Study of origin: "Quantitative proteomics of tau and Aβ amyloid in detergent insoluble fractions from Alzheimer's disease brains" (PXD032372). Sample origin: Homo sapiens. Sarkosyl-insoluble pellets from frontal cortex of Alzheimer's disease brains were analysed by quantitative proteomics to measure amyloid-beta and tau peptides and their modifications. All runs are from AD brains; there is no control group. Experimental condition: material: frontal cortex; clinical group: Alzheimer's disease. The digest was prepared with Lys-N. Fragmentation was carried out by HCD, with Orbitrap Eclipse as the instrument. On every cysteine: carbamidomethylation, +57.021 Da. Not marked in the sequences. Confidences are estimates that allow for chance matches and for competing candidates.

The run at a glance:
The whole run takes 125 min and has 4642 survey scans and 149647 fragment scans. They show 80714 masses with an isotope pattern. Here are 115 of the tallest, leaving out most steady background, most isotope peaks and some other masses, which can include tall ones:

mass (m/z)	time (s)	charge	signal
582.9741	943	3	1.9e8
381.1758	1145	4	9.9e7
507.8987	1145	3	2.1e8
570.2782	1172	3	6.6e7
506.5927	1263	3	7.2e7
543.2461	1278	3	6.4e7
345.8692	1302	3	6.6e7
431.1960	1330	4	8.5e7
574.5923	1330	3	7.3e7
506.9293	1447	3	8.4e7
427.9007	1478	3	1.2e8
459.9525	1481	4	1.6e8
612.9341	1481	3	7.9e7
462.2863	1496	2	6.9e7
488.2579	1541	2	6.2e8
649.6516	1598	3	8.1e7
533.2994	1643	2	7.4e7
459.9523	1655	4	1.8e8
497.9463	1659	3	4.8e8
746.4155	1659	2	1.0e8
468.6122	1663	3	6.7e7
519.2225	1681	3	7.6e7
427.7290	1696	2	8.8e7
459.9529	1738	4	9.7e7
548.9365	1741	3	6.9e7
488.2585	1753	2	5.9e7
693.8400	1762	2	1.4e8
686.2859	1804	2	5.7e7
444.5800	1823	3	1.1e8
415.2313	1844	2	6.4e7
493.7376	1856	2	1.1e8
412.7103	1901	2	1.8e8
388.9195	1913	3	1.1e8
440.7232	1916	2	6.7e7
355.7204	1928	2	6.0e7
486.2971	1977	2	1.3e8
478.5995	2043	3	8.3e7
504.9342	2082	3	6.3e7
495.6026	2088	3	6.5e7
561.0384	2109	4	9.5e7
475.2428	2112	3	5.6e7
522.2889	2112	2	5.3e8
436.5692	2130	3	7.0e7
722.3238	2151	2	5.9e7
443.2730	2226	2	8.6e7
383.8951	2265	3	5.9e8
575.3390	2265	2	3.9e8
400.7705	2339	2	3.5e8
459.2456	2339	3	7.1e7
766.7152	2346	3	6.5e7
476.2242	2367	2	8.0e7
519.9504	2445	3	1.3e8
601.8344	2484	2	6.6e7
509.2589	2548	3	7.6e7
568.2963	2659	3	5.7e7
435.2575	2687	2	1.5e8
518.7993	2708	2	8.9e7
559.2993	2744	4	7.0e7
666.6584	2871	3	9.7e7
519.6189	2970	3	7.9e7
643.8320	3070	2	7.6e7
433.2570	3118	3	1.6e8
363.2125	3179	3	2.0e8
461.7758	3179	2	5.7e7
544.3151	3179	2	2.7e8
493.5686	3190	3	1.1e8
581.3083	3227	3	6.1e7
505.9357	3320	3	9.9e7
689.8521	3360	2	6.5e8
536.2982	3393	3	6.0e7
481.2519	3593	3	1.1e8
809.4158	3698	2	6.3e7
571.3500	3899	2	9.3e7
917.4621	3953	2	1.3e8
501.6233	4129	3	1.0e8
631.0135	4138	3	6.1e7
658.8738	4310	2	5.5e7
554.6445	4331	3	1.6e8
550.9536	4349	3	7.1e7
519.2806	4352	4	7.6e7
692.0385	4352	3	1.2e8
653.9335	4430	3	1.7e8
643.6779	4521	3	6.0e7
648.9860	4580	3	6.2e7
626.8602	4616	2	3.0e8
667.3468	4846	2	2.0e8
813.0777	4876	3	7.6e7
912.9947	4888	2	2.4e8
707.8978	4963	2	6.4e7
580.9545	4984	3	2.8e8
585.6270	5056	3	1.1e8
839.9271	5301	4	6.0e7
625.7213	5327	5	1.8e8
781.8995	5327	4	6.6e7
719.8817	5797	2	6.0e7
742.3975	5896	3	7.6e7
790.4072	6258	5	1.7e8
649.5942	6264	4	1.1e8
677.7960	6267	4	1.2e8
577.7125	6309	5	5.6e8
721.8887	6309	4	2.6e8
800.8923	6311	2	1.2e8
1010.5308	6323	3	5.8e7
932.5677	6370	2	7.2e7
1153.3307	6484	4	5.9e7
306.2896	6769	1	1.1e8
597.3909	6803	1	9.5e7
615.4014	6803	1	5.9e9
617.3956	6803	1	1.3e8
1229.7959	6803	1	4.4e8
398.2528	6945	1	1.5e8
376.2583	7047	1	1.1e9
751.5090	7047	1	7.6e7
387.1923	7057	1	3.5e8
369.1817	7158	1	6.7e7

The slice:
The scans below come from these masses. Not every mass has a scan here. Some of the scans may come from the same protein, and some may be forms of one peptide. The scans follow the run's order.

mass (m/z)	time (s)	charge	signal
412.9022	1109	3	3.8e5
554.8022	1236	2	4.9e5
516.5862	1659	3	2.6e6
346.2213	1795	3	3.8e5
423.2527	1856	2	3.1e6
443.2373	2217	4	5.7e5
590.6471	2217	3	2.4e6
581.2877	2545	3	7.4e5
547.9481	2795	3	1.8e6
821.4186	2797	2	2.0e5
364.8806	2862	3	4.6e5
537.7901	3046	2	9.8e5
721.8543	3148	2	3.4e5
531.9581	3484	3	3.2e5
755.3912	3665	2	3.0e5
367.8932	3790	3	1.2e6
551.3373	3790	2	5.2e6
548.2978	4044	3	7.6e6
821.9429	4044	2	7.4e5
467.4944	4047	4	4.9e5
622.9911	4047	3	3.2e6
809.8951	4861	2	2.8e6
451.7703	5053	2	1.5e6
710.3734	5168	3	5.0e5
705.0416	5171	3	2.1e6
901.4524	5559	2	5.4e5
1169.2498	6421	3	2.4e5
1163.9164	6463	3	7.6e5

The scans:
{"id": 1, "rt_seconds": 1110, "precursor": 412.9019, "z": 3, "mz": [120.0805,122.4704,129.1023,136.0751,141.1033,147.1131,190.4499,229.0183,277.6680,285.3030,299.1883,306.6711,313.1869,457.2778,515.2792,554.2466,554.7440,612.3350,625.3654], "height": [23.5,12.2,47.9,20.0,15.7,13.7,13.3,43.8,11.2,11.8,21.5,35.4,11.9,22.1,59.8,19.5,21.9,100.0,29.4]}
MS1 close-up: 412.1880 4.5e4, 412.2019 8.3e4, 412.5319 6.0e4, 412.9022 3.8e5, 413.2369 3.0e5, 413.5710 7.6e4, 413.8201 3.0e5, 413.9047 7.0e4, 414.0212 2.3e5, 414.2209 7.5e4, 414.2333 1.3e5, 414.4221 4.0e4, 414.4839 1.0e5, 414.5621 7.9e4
Shortlist:
1) KKEAPAPPKAEA - 90%
Annotated peaks:
- 129.1023: b2^2
- 277.6680: b5^2
- 306.6711: y6^2
- 313.1869: b6^2
- 457.2778: b4
- 515.2792: y5
- 612.3350: y6
- 625.3654: b6

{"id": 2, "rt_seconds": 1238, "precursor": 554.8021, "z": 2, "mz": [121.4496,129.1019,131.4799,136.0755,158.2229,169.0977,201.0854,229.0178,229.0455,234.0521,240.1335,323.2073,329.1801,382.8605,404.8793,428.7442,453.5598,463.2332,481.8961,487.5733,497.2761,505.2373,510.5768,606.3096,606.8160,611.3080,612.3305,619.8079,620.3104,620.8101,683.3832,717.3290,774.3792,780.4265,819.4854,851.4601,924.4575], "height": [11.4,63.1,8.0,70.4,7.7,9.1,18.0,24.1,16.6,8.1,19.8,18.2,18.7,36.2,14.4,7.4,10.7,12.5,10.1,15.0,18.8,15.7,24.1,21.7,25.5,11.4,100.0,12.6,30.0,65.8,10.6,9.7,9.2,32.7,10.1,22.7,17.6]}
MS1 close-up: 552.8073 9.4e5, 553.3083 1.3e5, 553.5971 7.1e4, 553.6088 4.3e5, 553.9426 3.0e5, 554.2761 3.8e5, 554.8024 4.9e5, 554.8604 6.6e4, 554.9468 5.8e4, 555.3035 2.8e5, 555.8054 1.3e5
Against scan 1, this peptide measures about 128.09 Da lighter. Recurring here: scan 1's y6. Shifted by that mass: that scan's b4 to 329.1801 (b3 here), b6 to 497.2761 (b5 here).
Shortlist:
1) KEAPAPPKAEA - 99%
Annotated peaks:
- 201.0854: y2-H2O
- 240.1335: b2-H2O
- 323.2073: internal PPK
- 329.1801: b3
- 497.2761: b5
- 612.3305: y6
- 683.3832: y7
- 780.4265: y8
- 819.4854: b8
- 851.4601: y9

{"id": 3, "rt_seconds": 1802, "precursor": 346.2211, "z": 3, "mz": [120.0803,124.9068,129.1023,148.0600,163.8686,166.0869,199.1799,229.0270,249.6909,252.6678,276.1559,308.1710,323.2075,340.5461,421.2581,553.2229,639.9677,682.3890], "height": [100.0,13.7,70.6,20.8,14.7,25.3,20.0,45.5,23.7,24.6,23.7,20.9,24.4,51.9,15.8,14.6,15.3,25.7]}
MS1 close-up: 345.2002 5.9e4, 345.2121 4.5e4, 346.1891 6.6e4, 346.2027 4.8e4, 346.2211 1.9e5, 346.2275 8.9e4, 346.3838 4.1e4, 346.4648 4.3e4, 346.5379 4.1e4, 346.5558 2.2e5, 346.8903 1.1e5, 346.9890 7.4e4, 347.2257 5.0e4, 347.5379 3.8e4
Shortlist:
1) KLLGHLVKE - 90%
Annotated peaks:
- 148.0600: y1
- 276.1559: y2
- 308.1710: internal LGH
- 323.2075: b6-NH3^2
- 340.5461: p-NH3^3
- 421.2581: internal LLGH
- 682.3890: y6

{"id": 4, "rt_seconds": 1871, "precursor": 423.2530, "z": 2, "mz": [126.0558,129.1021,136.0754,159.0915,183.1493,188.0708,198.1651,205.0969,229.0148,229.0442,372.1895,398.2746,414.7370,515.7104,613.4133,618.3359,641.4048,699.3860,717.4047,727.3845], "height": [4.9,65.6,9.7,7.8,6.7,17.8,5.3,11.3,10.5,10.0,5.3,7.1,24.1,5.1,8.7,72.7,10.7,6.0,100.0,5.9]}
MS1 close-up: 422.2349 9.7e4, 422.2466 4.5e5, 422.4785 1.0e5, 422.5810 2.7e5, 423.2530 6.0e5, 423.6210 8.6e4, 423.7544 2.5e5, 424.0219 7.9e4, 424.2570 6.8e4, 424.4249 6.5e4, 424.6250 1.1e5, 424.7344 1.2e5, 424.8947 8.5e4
Shortlist:
1) KVSRGLW - 80%
2) another sequence or form - 20%
Annotated peaks:
- 159.0915: immonium W
- 205.0969: y1
- 414.7370: p-NH3^2
- 613.4133: a6
- 618.3359: y5
- 641.4048: b6
- 699.3860: y6-H2O
- 717.4047: y6

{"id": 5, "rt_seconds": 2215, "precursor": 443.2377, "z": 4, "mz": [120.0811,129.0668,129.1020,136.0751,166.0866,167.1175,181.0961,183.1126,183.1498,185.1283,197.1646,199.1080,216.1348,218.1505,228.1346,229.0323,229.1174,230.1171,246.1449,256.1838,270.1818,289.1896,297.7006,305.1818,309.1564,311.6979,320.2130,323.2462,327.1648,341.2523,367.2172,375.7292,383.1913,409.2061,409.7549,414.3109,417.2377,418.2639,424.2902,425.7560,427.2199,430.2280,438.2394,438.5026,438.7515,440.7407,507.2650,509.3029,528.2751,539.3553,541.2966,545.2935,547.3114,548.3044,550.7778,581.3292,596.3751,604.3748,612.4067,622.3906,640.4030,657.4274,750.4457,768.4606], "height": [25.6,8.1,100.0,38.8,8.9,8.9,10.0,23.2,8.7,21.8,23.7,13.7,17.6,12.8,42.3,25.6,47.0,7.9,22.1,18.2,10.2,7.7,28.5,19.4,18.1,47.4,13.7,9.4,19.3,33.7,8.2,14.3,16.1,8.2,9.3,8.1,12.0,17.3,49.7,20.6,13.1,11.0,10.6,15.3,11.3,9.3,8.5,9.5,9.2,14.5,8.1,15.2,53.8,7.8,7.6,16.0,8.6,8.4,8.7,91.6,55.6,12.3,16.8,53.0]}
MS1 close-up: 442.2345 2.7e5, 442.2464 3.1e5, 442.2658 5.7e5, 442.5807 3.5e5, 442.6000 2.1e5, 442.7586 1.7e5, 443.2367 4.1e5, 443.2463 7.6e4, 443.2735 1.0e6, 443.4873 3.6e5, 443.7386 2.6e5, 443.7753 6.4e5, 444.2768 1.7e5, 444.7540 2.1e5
Shortlist:
1) KKGLSTEDATSAYISKA - 90%
Annotated peaks:
- 129.1020: b2^2
- 136.0751: immonium Y
- 218.1505: y2
- 305.1818: y3
- 418.2639: y4
- 430.2280: b8^2
- 507.2650: b10-H2O^2
- 550.7778: b11-H2O^2
- 581.3292: y5

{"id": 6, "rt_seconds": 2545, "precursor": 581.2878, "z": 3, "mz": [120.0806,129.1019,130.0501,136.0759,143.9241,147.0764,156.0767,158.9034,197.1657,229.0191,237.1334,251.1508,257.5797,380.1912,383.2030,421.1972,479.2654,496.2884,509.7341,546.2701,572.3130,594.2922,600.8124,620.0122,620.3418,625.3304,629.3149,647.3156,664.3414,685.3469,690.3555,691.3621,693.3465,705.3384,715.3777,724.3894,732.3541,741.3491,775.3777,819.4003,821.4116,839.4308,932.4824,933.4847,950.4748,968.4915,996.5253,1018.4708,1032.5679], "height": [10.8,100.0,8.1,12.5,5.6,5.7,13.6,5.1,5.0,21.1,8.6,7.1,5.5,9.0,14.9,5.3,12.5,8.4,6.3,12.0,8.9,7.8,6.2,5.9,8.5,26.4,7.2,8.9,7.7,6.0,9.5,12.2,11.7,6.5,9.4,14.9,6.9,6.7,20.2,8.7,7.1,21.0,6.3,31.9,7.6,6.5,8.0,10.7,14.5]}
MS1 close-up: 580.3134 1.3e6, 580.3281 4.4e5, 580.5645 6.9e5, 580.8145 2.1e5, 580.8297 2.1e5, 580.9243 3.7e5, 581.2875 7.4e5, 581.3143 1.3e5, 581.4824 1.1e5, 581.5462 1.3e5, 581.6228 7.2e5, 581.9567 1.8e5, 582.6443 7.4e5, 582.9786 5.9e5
Shortlist:
1) KIGSCTQQDVELHVQ - 99%
Annotated peaks:
- 130.0501: y1-NH3
- 147.0764: y1
- 380.1912: internal ELH
- 383.2030: y3
- 479.2654: y4-NH3
- 496.2884: y4
- 509.7341: b9^2
- 546.2701: b5
- 625.3304: y5
- 647.3156: b6
- 775.3777: b7
- 821.4116: y7-H2O
- 839.4308: y7
- 1018.4708: b9

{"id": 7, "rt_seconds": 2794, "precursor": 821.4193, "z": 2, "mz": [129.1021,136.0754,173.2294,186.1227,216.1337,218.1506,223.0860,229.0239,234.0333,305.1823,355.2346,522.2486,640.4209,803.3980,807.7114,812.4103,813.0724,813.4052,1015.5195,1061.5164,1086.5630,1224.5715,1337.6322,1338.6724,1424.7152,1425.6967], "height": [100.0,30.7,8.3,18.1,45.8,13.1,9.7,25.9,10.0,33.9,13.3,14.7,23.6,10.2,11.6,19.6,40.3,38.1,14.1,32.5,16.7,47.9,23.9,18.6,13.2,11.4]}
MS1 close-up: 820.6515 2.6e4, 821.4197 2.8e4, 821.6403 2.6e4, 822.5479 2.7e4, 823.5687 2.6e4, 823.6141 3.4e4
Shortlist:
1) KGLSTEDATSAYISKA - 90%
Annotated peaks:
- 136.0754: immonium Y
- 186.1227: b2
- 218.1506: y2
- 305.1823: y3
- 522.2486: b11-H2O^2
- 812.4103: p-H2O^2
- 1061.5164: b11
- 1224.5715: b12
- 1337.6322: b13
- 1424.7152: b14

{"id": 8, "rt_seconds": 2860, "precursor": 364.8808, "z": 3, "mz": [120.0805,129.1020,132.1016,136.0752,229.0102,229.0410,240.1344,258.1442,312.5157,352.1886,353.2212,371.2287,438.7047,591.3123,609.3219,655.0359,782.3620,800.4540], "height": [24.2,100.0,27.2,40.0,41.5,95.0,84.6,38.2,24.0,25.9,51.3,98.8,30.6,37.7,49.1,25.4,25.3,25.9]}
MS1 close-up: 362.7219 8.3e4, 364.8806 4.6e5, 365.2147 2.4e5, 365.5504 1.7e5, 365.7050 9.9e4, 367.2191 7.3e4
Shortlist:
1) KELIEKYGI - 99%
Annotated peaks:
- 132.1016: y1
- 136.0752: immonium Y
- 240.1344: b2-H2O
- 258.1442: b2
- 352.1886: y3
- 353.2212: b3-H2O
- 371.2287: b3
- 591.3123: y5-H2O
- 609.3219: y5

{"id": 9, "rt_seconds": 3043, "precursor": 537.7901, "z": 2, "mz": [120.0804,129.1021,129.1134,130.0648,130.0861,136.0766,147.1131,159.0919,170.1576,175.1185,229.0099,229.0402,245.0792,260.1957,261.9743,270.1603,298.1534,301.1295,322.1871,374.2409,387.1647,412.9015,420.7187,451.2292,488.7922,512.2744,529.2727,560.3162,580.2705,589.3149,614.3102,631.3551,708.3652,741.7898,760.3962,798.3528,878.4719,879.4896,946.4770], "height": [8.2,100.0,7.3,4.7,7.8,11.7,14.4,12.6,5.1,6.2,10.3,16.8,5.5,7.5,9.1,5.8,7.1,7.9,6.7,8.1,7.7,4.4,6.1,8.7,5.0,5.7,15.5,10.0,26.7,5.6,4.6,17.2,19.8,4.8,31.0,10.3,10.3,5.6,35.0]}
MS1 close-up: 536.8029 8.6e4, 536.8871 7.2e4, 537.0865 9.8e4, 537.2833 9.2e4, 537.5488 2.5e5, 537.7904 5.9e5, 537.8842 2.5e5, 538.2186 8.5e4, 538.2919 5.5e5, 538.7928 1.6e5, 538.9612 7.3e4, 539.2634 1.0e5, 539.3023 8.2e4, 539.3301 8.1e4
Shortlist:
1) KWEAWNLK - 99%
Annotated peaks:
- 129.1021: y1-H2O
- 130.0861: y1-NH3
- 147.1131: y1
- 159.0919: immonium W
- 260.1957: y2
- 298.1534: b2-NH3
- 374.2409: y3
- 387.1647: internal WEA
- 529.2727: p-NH3^2
- 560.3162: y4
- 631.3551: y5
- 760.3962: y6
- 798.3528: b6-NH3
- 946.4770: y7

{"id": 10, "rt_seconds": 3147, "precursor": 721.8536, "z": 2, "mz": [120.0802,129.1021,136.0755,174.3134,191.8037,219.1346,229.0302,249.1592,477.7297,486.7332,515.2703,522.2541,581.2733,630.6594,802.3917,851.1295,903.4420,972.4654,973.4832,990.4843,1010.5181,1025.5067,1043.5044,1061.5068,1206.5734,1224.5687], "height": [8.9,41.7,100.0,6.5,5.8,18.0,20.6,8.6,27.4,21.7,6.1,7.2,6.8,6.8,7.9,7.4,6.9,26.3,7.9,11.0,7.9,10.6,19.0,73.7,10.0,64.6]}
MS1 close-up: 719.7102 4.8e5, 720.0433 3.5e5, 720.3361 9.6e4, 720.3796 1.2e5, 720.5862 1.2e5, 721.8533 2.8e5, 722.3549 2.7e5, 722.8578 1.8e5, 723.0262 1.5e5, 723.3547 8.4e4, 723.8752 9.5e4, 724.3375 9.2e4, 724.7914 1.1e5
Shortlist:
1) KGLSTEDATSAYIS - 90%
Annotated peaks:
- 136.0755: immonium Y
- 219.1346: y2
- 486.7332: b10-H2O^2
- 522.2541: y5-H2O
- 802.3917: b8
- 903.4420: b9
- 972.4654: b10-H2O
- 990.4843: b10
- 1043.5044: b11-H2O
- 1061.5068: b11
- 1206.5734: b12-H2O
- 1224.5687: b12

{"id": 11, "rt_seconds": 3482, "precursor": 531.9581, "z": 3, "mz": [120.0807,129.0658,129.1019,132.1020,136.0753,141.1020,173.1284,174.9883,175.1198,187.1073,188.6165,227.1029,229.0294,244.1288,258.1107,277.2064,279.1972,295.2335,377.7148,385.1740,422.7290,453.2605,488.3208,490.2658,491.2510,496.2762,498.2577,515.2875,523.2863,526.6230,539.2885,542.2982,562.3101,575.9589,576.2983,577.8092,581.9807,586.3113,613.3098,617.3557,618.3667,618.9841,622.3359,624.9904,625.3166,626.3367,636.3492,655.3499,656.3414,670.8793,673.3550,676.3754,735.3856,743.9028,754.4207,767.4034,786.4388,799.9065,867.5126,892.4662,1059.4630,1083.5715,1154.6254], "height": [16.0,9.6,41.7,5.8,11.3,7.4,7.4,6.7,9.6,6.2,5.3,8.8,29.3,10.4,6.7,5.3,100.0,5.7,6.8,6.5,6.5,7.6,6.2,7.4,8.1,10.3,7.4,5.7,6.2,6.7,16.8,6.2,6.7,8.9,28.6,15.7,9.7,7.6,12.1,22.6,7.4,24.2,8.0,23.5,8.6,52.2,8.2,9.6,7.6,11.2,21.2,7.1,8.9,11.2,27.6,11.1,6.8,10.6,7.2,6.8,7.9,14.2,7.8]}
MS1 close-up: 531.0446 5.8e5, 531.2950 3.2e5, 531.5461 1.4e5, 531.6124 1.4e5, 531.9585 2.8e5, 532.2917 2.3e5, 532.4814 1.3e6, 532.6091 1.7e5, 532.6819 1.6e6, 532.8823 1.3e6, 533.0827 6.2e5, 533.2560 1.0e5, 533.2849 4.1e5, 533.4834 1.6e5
Shortlist:
1) KDVPASELHELLSR - 99%
Annotated peaks:
- 175.1198: y1
- 227.1029: b2-NH3
- 244.1288: b2
- 377.7148: y6^2
- 385.1740: internal PASE
- 488.3208: y4
- 490.2658: y8-NH3^2
- 498.2577: internal PASEL
- 542.2982: y9^2
- 577.8092: y10^2
- 617.3557: y5
- 626.3367: y11^2
- 754.4207: y6
- 867.5126: y7
- 1083.5715: y9
- 1154.6254: y10

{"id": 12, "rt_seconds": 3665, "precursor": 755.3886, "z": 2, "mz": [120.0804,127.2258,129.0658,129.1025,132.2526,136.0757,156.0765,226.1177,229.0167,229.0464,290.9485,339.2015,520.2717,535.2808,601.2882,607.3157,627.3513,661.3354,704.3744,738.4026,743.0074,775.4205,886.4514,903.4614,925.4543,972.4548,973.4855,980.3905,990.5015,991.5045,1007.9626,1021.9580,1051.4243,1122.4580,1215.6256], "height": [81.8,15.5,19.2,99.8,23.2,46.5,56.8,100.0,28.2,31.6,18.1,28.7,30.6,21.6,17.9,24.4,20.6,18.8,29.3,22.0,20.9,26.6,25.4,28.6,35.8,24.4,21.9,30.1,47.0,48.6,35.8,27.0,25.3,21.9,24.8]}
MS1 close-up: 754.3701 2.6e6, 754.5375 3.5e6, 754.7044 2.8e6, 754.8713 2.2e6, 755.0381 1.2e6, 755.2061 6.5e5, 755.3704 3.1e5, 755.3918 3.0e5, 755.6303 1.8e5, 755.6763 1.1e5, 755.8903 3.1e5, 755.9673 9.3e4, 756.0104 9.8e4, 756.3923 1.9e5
Shortlist:
1) KNNAYLAQSPQLY - 90%
Annotated peaks:
- 136.0757: immonium Y
- 226.1177: b2-NH3
- 339.2015: internal PQL
- 520.2717: y4
- 535.2808: b10-H2O^2
- 607.3157: y5
- 704.3744: b6
- 775.4205: b7
- 886.4514: b8-NH3
- 903.4614: b8
- 973.4855: b9-NH3
- 990.5015: b9
- 991.5045: b9 isotope
- 1215.6256: b11

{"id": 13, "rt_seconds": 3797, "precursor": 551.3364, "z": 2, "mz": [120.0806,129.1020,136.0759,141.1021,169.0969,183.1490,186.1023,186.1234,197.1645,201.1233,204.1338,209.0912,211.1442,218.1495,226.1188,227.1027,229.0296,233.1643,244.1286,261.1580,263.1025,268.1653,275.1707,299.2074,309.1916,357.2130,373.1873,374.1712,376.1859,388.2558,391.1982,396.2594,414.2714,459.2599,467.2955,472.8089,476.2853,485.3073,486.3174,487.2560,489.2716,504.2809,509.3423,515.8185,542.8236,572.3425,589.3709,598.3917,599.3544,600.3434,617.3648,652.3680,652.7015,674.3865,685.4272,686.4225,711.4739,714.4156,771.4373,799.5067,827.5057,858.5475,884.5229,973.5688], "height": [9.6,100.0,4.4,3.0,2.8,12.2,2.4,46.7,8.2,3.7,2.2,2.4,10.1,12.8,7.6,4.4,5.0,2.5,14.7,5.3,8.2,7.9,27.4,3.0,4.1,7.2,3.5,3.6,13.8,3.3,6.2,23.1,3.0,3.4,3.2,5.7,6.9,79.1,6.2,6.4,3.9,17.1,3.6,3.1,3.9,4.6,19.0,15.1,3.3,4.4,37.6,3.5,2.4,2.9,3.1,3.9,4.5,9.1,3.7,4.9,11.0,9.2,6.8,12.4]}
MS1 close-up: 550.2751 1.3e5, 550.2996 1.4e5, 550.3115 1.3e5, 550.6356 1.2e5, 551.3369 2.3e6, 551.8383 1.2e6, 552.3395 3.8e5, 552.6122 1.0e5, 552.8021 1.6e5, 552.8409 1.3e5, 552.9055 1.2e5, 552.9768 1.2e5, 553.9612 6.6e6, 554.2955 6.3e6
Shortlist:
1) KDFLIPIGKA - 99%
Annotated peaks:
- 120.0806: immonium F
- 183.1490: internal IP-CO
- 186.1234: internal GK
- 201.1233: y2-NH3
- 211.1442: internal IP
- 218.1495: y2
- 226.1188: b2-H2O
- 227.1027: b2-NH3
- 233.1643: internal FL-CO
- 244.1286: b2
- 261.1580: internal FL
- 263.1025: internal DF
- 268.1653: internal PIG
- 275.1707: y3
- 299.2074: internal IGK
- 373.1873: b3-H2O
- 374.1712: b3-NH3
- 376.1859: internal DFL
- 388.2558: y4
- 391.1982: b3
- 396.2594: internal PIGK
- 476.2853: a4
- 485.3073: y5
- 487.2560: b4-NH3
- 489.2716: internal DFLI
- 504.2809: b4
- 542.8236: p-NH3^2
- 589.3709: a5
- 598.3917: y6
- 599.3544: b5-H2O
- 600.3434: b5-NH3
- 617.3648: b5
- 686.4225: a6
- 711.4739: y7
- 714.4156: b6
- 799.5067: a7
- 827.5057: b7
- 858.5475: y8
- 884.5229: b8
- 973.5688: y9

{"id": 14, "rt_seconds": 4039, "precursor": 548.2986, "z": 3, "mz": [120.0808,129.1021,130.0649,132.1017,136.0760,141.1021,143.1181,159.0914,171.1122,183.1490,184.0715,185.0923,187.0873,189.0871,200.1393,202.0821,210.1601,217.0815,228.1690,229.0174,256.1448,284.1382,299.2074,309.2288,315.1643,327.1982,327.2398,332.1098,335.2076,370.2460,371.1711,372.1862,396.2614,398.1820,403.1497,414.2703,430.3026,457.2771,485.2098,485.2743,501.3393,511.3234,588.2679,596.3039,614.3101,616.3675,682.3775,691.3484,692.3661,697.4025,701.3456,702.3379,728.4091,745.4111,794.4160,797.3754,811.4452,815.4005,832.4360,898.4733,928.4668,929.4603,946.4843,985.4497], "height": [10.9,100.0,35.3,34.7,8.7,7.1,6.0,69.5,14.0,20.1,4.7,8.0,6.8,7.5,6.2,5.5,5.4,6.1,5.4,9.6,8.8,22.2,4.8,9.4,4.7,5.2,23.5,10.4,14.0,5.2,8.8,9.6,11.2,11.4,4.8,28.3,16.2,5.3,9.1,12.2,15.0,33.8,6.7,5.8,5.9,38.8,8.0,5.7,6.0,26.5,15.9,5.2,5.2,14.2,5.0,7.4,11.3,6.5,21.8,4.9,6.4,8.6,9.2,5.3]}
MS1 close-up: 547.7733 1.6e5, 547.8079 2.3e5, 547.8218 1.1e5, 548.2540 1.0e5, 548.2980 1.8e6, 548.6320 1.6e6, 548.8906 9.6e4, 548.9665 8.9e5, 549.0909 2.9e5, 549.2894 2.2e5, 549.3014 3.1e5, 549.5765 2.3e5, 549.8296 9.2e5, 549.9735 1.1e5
Shortlist:
1) KVVSPWNSEDAKGLI - 99%
Annotated peaks:
- 132.1017: y1
- 143.1181: internal GL-CO
- 159.0914: immonium W
- 171.1122: internal GL
- 184.0715: internal NS-H2O
- 185.0923: internal SP
- 189.0871: internal SE-CO
- 200.1393: internal AK
- 202.0821: internal NS
- 210.1601: b2-H2O
- 217.0815: internal SE
- 228.1690: b2
- 256.1448: internal PW-CO
- 284.1382: internal PW
- 299.2074: internal KGL
- 309.2288: b3-H2O
- 315.1643: internal DAK
- 327.2398: b3
- 332.1098: internal SED
- 370.2460: internal AKGL
- 371.1711: internal SPW
- 372.1862: internal DAKG
- 396.2614: b4-H2O
- 398.1820: internal PWN
- 414.2703: b4
- 430.3026: y4
- 501.3393: y5
- 511.3234: b5
- 616.3675: y6
- 697.4025: b6
- 745.4111: y7
- 794.4160: b7-NH3
- 811.4452: b7
- 832.4360: y8
- 898.4733: b8
- 928.4668: y9-H2O
- 929.4603: y9-NH3
- 946.4843: y9

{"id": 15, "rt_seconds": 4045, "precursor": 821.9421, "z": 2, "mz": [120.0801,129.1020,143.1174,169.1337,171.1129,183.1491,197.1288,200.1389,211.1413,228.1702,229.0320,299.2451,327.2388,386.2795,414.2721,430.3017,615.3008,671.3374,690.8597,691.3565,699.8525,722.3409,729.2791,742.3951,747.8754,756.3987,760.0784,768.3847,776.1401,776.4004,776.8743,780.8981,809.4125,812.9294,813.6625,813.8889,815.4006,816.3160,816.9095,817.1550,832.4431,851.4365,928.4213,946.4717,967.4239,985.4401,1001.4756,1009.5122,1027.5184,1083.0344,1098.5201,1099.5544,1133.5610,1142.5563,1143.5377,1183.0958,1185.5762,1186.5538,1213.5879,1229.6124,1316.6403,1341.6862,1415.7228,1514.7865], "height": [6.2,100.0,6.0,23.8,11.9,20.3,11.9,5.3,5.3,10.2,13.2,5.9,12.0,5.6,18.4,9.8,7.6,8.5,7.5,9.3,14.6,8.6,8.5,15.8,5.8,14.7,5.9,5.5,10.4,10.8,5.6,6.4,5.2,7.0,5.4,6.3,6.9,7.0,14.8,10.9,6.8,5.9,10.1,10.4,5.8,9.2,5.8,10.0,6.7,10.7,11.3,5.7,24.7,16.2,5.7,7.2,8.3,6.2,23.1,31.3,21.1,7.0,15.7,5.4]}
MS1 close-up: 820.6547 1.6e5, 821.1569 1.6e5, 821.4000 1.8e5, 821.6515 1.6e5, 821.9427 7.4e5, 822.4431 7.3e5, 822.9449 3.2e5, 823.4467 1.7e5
The same neutral mass as scan 14, in a different charge state and at about the same time. Recurring here: that scan's b2, b3, b4, y4, y8 and y9.
Shortlist:
1) KVVSPWNSEDAKGLI - 99%
Annotated peaks:
- 211.1413: b2-NH3
- 228.1702: b2
- 299.2451: a3
- 327.2388: b3
- 414.2721: b4
- 430.3017: y4
- 615.3008: y11^2
- 671.3374: b12^2
- 690.8597: b13-H2O^2
- 691.3565: b13-H2O^2 isotope
- 699.8525: b13^2
- 729.2791: internal PWNSED
- 747.8754: b14-NH3^2
- 756.3987: b14^2
- 812.9294: p-H2O^2
- 815.4006: y8-NH3
- 832.4431: y8
- 946.4717: y9
- 1009.5122: b9-H2O
- 1027.5184: b9
- 1142.5563: b10
- 1213.5879: b11
- 1229.6124: y11
- 1316.6403: y12
- 1341.6862: b12
- 1415.7228: y13
- 1514.7865: y14

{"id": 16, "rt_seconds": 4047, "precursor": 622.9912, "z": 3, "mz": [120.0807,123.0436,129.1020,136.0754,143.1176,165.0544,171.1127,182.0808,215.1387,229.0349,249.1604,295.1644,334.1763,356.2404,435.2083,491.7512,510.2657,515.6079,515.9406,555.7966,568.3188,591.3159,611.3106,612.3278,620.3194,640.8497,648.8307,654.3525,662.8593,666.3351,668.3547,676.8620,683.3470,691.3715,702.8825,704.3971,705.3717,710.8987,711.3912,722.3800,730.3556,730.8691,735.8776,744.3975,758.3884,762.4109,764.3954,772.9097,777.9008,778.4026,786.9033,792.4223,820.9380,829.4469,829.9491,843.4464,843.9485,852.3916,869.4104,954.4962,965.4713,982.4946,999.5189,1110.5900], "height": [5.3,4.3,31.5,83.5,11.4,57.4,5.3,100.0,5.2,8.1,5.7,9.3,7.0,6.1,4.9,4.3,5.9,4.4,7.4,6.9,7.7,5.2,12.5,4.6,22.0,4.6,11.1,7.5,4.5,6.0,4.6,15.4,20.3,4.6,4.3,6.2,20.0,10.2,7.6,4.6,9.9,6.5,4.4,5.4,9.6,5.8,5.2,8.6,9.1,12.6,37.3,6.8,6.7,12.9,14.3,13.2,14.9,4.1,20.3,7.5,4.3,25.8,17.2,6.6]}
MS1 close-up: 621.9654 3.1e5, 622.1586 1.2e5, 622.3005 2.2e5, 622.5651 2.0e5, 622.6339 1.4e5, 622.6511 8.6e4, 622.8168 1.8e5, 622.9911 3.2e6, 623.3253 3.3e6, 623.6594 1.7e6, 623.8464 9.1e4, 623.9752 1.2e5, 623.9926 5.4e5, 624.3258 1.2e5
Shortlist:
1) KARPDDGELKELYGLY - 99%
Annotated peaks:
- 136.0754: immonium Y
- 143.1176: internal GL-CO
- 171.1127: internal GL
- 182.0808: y1
- 295.1644: y2
- 334.1763: y3-H2O
- 356.2404: b3
- 435.2083: b8^2
- 491.7512: b9^2
- 555.7966: b10^2
- 568.3188: b5
- 611.3106: b11-H2O^2
- 620.3194: b11^2
- 668.3547: b12-NH3^2
- 676.8620: b12^2
- 683.3470: b6
- 758.3884: b13^2
- 777.9008: b14-H2O^2
- 778.4026: b14-H2O^2 isotope
- 786.9033: b14^2
- 843.4464: b15^2
- 843.9485: b15^2 isotope
- 852.3916: b8-NH3
- 869.4104: b8
- 954.4962: a9
- 965.4713: b9-NH3
- 982.4946: b9
- 1110.5900: b10

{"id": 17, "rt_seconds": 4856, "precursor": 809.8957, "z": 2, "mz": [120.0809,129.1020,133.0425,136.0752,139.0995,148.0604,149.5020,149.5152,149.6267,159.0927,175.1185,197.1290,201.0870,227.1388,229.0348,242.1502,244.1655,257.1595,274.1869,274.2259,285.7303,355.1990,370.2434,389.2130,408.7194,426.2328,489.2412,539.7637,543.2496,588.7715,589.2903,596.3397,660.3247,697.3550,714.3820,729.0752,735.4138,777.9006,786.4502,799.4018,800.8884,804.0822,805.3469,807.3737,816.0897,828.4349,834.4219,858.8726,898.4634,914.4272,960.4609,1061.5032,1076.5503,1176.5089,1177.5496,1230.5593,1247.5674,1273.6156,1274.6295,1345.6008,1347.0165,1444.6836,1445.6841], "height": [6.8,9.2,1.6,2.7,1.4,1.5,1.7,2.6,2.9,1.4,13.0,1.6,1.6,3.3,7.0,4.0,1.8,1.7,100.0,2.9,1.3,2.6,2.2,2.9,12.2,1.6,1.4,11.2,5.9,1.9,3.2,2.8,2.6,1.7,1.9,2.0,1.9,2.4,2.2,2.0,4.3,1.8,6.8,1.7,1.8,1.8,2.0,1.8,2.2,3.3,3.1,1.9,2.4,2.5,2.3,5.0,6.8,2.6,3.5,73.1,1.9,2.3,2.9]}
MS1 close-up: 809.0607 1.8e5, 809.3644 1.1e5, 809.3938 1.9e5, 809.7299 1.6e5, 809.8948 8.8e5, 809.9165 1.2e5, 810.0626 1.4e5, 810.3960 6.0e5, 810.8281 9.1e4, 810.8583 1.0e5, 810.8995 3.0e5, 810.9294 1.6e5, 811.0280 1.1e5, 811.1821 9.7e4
Shortlist:
1) (+42.01)-ALQADFDRAAEDVR - 99%
Annotated peaks:
- 120.0809: immonium F
- 175.1185: y1
- 201.0870: internal AE
- 227.1388: b2
- 242.1502: internal LQ
- 257.1595: y2-NH3
- 274.1869: y2
- 355.1990: b3
- 389.2130: y3
- 408.7194: y7^2
- 426.2328: b4
- 539.7637: y9^2
- 588.7715: y10-NH3^2
- 589.2903: y5
- 660.3247: y6
- 799.4018: y7-NH3
- 800.8884: p-H2O^2
- 914.4272: y8-NH3
- 1061.5032: y9-NH3
- 1176.5089: y10-NH3
- 1230.5593: b11
- 1247.5674: y11-NH3
- 1345.6008: b12
- 1444.6836: b13
- 1445.6841: b13 isotope

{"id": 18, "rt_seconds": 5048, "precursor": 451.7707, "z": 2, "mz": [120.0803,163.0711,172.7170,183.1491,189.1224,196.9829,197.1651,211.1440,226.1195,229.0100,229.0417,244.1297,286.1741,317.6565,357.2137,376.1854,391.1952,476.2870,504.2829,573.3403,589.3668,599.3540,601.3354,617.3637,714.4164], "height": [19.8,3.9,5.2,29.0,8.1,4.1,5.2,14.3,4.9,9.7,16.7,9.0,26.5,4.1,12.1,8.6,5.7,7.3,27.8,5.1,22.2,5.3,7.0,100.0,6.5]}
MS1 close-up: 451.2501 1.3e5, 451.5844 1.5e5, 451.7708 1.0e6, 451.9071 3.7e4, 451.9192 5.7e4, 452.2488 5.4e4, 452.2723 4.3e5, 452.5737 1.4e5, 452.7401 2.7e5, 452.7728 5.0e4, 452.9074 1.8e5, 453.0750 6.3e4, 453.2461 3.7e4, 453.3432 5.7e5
Relative to scan 13, the neutral mass is about 199.13 Da lighter. Recurring here: that scan's b2, b3, b4, b5 and b6. Shifted by that mass: scan 13's y4 to 189.1224 (y2 here), y5 to 286.1741 (y3 here).
Shortlist:
1) KDFLIPIG - 98%
Annotated peaks:
- 120.0803: immonium F
- 183.1491: internal IP-CO
- 189.1224: y2
- 211.1440: internal IP
- 226.1195: b2-H2O
- 244.1297: b2
- 286.1741: y3
- 376.1854: internal DFL
- 391.1952: b3
- 476.2870: a4
- 504.2829: b4
- 589.3668: a5
- 599.3540: b5-H2O
- 617.3637: b5
- 714.4164: b6

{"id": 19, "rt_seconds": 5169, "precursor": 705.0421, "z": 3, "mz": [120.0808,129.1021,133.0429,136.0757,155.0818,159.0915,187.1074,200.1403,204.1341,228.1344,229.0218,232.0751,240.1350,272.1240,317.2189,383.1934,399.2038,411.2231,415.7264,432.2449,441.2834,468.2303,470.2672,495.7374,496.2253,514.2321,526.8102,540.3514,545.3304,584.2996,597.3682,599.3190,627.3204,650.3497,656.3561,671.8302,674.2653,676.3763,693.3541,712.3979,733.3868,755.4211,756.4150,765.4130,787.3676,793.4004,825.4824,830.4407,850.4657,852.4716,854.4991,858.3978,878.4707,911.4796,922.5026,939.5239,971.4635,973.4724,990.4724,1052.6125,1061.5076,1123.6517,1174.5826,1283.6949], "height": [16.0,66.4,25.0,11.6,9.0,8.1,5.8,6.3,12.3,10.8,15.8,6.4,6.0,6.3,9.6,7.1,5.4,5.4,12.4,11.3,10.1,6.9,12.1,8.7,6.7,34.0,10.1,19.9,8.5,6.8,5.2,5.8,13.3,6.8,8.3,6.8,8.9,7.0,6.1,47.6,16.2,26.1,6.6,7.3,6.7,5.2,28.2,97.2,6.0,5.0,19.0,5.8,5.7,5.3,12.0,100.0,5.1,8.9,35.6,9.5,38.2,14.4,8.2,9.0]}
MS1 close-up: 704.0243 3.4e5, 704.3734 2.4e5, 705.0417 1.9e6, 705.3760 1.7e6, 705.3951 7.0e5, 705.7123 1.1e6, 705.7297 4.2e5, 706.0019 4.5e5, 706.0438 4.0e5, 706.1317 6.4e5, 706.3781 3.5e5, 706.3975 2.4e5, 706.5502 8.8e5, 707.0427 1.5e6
Shortlist:
1) KQAIVGDINIACPGMLDLKG - 99%
Annotated peaks:
- 120.0808: b2-H2O^2
- 133.0429: immonium C(cam)
- 155.0818: internal PG
- 187.1074: y2-NH3
- 200.1403: internal IN-CO
- 204.1341: y2
- 228.1344: internal IN
- 232.0751: internal AC
- 240.1350: b2-NH3
- 272.1240: internal VGD
- 317.2189: y3
- 399.2038: internal PGML
- 415.7264: y8^2
- 432.2449: y4
- 441.2834: b4
- 470.2672: b9^2
- 495.7374: y9^2
- 514.2321: internal PGMLD
- 526.8102: b10^2
- 540.3514: b5
- 545.3304: y5
- 597.3682: b6
- 627.3204: internal PGMLDL
- 676.3763: y6
- 712.3979: b7
- 733.3868: y7
- 825.4824: b8
- 830.4407: y8
- 922.5026: b9-NH3
- 939.5239: b9
- 990.4724: y9
- 1052.6125: b10
- 1061.5076: y10
- 1123.6517: b11
- 1174.5826: y11
- 1283.6949: b12

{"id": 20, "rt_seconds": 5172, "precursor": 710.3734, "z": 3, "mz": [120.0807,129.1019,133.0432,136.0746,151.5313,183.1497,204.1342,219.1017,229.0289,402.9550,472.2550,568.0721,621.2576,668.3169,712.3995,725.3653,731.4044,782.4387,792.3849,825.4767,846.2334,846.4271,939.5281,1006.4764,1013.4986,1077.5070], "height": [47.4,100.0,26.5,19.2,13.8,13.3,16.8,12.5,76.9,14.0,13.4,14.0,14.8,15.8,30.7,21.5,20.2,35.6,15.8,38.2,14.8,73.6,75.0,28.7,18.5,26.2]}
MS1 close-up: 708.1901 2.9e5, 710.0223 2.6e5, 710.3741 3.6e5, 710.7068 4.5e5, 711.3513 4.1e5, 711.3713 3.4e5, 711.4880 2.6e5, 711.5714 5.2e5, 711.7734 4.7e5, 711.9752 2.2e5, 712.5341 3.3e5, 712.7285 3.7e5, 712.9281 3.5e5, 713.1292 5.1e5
Compared with scan 19, this peptide measures about 15.99 Da heavier. The peaks in common include scan 19's b7, b8, b9 and y2. Shifted by that mass: that scan's y8 to 846.4271, y9 to 1006.4764, y10 to 1077.5070.
Shortlist:
1) KQAIVGDINIACPGM(+15.99)LDLKG - 90%
Annotated peaks:
- 120.0807: b2-H2O^2
- 133.0432: immonium C(cam)
- 204.1342: y2
- 712.3995: b7
- 782.4387: y8-CH4SO
- 825.4767: b8
- 846.4271: y8
- 939.5281: b9
- 1006.4764: y9
- 1077.5070: y10

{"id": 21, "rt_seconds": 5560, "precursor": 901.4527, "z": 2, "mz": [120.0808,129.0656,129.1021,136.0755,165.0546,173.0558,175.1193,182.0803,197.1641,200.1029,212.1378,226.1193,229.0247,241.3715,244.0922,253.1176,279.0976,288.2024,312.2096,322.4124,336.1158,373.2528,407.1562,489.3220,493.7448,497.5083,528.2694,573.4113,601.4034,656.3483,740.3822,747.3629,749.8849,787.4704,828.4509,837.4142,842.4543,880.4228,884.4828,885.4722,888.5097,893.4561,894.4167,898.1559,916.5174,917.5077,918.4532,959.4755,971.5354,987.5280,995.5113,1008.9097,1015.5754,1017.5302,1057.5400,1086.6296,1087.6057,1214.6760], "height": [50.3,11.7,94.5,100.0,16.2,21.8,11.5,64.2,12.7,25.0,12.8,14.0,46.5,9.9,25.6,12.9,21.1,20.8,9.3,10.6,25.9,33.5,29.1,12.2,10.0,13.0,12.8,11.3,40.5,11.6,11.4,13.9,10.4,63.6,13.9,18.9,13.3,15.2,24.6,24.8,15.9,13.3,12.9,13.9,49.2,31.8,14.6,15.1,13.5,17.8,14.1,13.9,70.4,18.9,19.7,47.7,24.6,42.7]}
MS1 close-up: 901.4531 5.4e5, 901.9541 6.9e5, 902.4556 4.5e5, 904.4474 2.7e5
Shortlist:
1) KVFLLGEEVAQYDGAY - 99%
Annotated peaks:
- 120.0808: immonium F
- 136.0755: immonium Y
- 182.0803: y1
- 244.0922: internal DGA
- 253.1176: y2
- 336.1158: internal YDG
- 407.1562: y4-H2O
- 573.4113: a5
- 601.4034: b5
- 787.4704: b7
- 916.5174: b8
- 1015.5754: b9
- 1086.6296: b10
- 1214.6760: b11

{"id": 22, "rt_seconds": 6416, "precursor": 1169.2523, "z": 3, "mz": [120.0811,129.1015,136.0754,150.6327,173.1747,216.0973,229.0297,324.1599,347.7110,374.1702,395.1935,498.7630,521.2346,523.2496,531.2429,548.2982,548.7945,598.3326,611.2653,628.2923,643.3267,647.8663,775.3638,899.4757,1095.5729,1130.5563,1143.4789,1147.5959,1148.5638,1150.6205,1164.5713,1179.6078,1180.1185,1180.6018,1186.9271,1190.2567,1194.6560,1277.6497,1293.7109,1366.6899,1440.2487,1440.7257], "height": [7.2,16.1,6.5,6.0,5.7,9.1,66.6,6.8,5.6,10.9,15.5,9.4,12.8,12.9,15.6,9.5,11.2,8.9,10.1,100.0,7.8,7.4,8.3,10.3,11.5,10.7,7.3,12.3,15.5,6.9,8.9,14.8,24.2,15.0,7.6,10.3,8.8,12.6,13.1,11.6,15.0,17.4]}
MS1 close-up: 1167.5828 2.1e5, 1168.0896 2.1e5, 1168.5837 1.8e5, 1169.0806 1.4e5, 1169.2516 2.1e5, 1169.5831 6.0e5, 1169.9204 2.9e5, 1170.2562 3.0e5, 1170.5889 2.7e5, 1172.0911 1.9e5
Shortlist:
1) KSAIRDNNPVVVLENELM(+15.99)YGVPFEFPPEAQS - 90%
Annotated peaks:
- 120.0811: immonium F
- 136.0754: immonium Y
- 216.0973: y2-H2O
- 374.1702: internal PFE
- 395.1935: internal PPEA
- 498.7630: b9^2
- 521.2346: internal PFEF
- 523.2496: internal PPEAQ
- 531.2429: y5
- 548.2982: b10^2
- 611.2653: y6-NH3
- 628.2923: y6
- 775.3638: y7
- 899.4757: b8
- 1095.5729: b10
- 1179.6078: b21^2
- 1180.1185: b21^2 isotope
- 1194.6560: b11
- 1293.7109: b12

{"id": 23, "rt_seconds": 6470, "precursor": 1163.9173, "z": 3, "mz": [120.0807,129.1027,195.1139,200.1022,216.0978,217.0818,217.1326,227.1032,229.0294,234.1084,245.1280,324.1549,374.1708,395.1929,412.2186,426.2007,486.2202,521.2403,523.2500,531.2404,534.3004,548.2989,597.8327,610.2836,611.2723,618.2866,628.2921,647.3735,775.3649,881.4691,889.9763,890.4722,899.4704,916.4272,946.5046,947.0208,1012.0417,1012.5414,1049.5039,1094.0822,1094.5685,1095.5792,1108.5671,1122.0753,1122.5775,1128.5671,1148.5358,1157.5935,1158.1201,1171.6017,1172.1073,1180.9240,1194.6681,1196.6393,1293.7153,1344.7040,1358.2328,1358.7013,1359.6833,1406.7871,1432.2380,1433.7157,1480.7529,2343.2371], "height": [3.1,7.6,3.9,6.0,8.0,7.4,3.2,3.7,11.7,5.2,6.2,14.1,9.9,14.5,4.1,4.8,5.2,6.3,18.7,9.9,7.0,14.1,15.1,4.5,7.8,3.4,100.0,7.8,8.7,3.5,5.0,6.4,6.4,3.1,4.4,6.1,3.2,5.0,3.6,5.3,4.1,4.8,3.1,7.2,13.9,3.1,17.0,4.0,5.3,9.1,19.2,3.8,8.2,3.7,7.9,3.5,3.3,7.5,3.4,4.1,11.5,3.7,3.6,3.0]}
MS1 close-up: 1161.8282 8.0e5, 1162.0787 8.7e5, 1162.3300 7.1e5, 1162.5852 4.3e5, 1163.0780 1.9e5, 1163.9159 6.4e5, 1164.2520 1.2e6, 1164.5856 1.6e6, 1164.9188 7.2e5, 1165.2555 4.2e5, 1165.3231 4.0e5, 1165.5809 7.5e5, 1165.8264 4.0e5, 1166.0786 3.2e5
Against scan 22, the neutral mass is about 16.01 Da lighter. Shared peaks include that scan's b8, b10, b10^2, b11, b12, y5, y6 and y7. Shifted by that mass, divided by the ion's charge: that scan's b21^2 to 1171.6017.
Shortlist:
1) KSAIRDNNPVVVLENELMYGVPFEFPPEAQS - 90%
Annotated peaks:
- 120.0807: immonium F
- 195.1139: internal PP
- 200.1022: internal AQ
- 216.0978: y2-H2O
- 217.0818: y2-NH3
- 217.1326: internal PF-CO
- 227.1032: internal PE
- 234.1084: y2
- 245.1280: internal PF
- 324.1549: internal PPE
- 374.1708: internal PFE
- 395.1929: internal PPEA
- 426.2007: internal PEAQ
- 486.2202: internal LENE
- 521.2403: internal PFEF
- 523.2500: internal PPEAQ
- 531.2404: y5
- 548.2989: b10^2
- 597.8327: b11^2
- 610.2836: y6-H2O
- 611.2723: y6-NH3
- 628.2921: y6
- 647.3735: b12^2
- 775.3649: y7
- 881.4691: b8-H2O
- 889.9763: b16^2
- 890.4722: b16^2 isotope
- 899.4704: b8
- 946.5046: b17^2
- 1012.0417: b18^2
- 1012.5414: b18^2 isotope
- 1095.5792: b10
- 1122.0753: b20^2
- 1122.5775: b20^2 isotope
- 1148.5358: y10
- 1171.6017: b21^2
- 1172.1073: b21^2 isotope
- 1194.6681: b11
- 1293.7153: b12
- 1406.7871: b13

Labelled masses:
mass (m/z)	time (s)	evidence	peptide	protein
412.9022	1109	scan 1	KKEAPAPPKAEA	RPL23A
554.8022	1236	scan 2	KEAPAPPKAEA	RPL23A
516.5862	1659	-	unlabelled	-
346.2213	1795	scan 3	KLLGHLVKE	DARS1
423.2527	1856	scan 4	KVSRGLW (uncertain)	PDHB, if the peptide is right
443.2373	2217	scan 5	KKGLSTEDATSAYISKA	ACBD7
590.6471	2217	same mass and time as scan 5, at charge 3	KKGLSTEDATSAYISKA	ACBD7
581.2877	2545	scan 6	KIGSCTQQDVELHVQ	DARS1
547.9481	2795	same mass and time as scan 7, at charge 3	KGLSTEDATSAYISKA	ACBD7
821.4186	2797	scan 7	KGLSTEDATSAYISKA	ACBD7
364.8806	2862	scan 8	KELIEKYGI	ACBD7
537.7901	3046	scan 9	KWEAWNLK	ACBD7
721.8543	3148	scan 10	KGLSTEDATSAYIS	ACBD7
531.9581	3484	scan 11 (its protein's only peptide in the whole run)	KDVPASELHELLSR	PPP2R5B (rests on one peptide)
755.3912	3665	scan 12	KNNAYLAQSPQLY	DARS1
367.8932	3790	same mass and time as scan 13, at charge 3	KDFLIPIGKA	PDHB
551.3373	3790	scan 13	KDFLIPIGKA	PDHB
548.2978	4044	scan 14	KVVSPWNSEDAKGLI	PDHB
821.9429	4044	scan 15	KVVSPWNSEDAKGLI	PDHB
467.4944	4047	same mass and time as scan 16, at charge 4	KARPDDGELKELYGLY	ACBD7
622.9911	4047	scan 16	KARPDDGELKELYGLY	ACBD7
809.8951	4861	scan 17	(+42.01)-ALQADFDRAAEDVR	ACBD7
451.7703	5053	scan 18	KDFLIPIG	PDHB
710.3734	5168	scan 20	KQAIVGDINIACPGM(+15.99)LDLKG	ACBD7
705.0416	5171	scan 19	KQAIVGDINIACPGMLDLKG	ACBD7
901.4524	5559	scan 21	KVFLLGEEVAQYDGAY	PDHB
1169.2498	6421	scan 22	KSAIRDNNPVVVLENELM(+15.99)YGVPFEFPPEAQS	PDHB
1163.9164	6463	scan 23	KSAIRDNNPVVVLENELMYGVPFEFPPEAQS	PDHB

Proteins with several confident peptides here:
- Scans 1 and 2: 2 peptides of Large ribosomal subunit protein uL23 (RPL23A, P62750). These scans cover residues 6-17 of its 156 residues.
- Scans 3, 6 and 12: 3 peptides of Aspartate--tRNA ligase, cytoplasmic (DARS1, P14868). These scans cover residues 126-140, 241-253 and 374-382 of its 501 residues.
- Scans 5, 7, 8, 9, 10, 16, 17, 19 and 20: 8 peptides of Acyl-CoA-binding domain-containing protein 7 (ACBD7, Q8N6N7). These scans cover residues 2-15, 18-53 and 56-88 of its 88 residues.
- Scans 13, 14, 15, 18, 21, 22 and 23: 5 peptides of Pyruvate dehydrogenase E1 component subunit beta, mitochondrial (PDHB, P11177). These scans cover residues 52-67 and 173-228 of its 359 residues. Scan 4 may belong here too.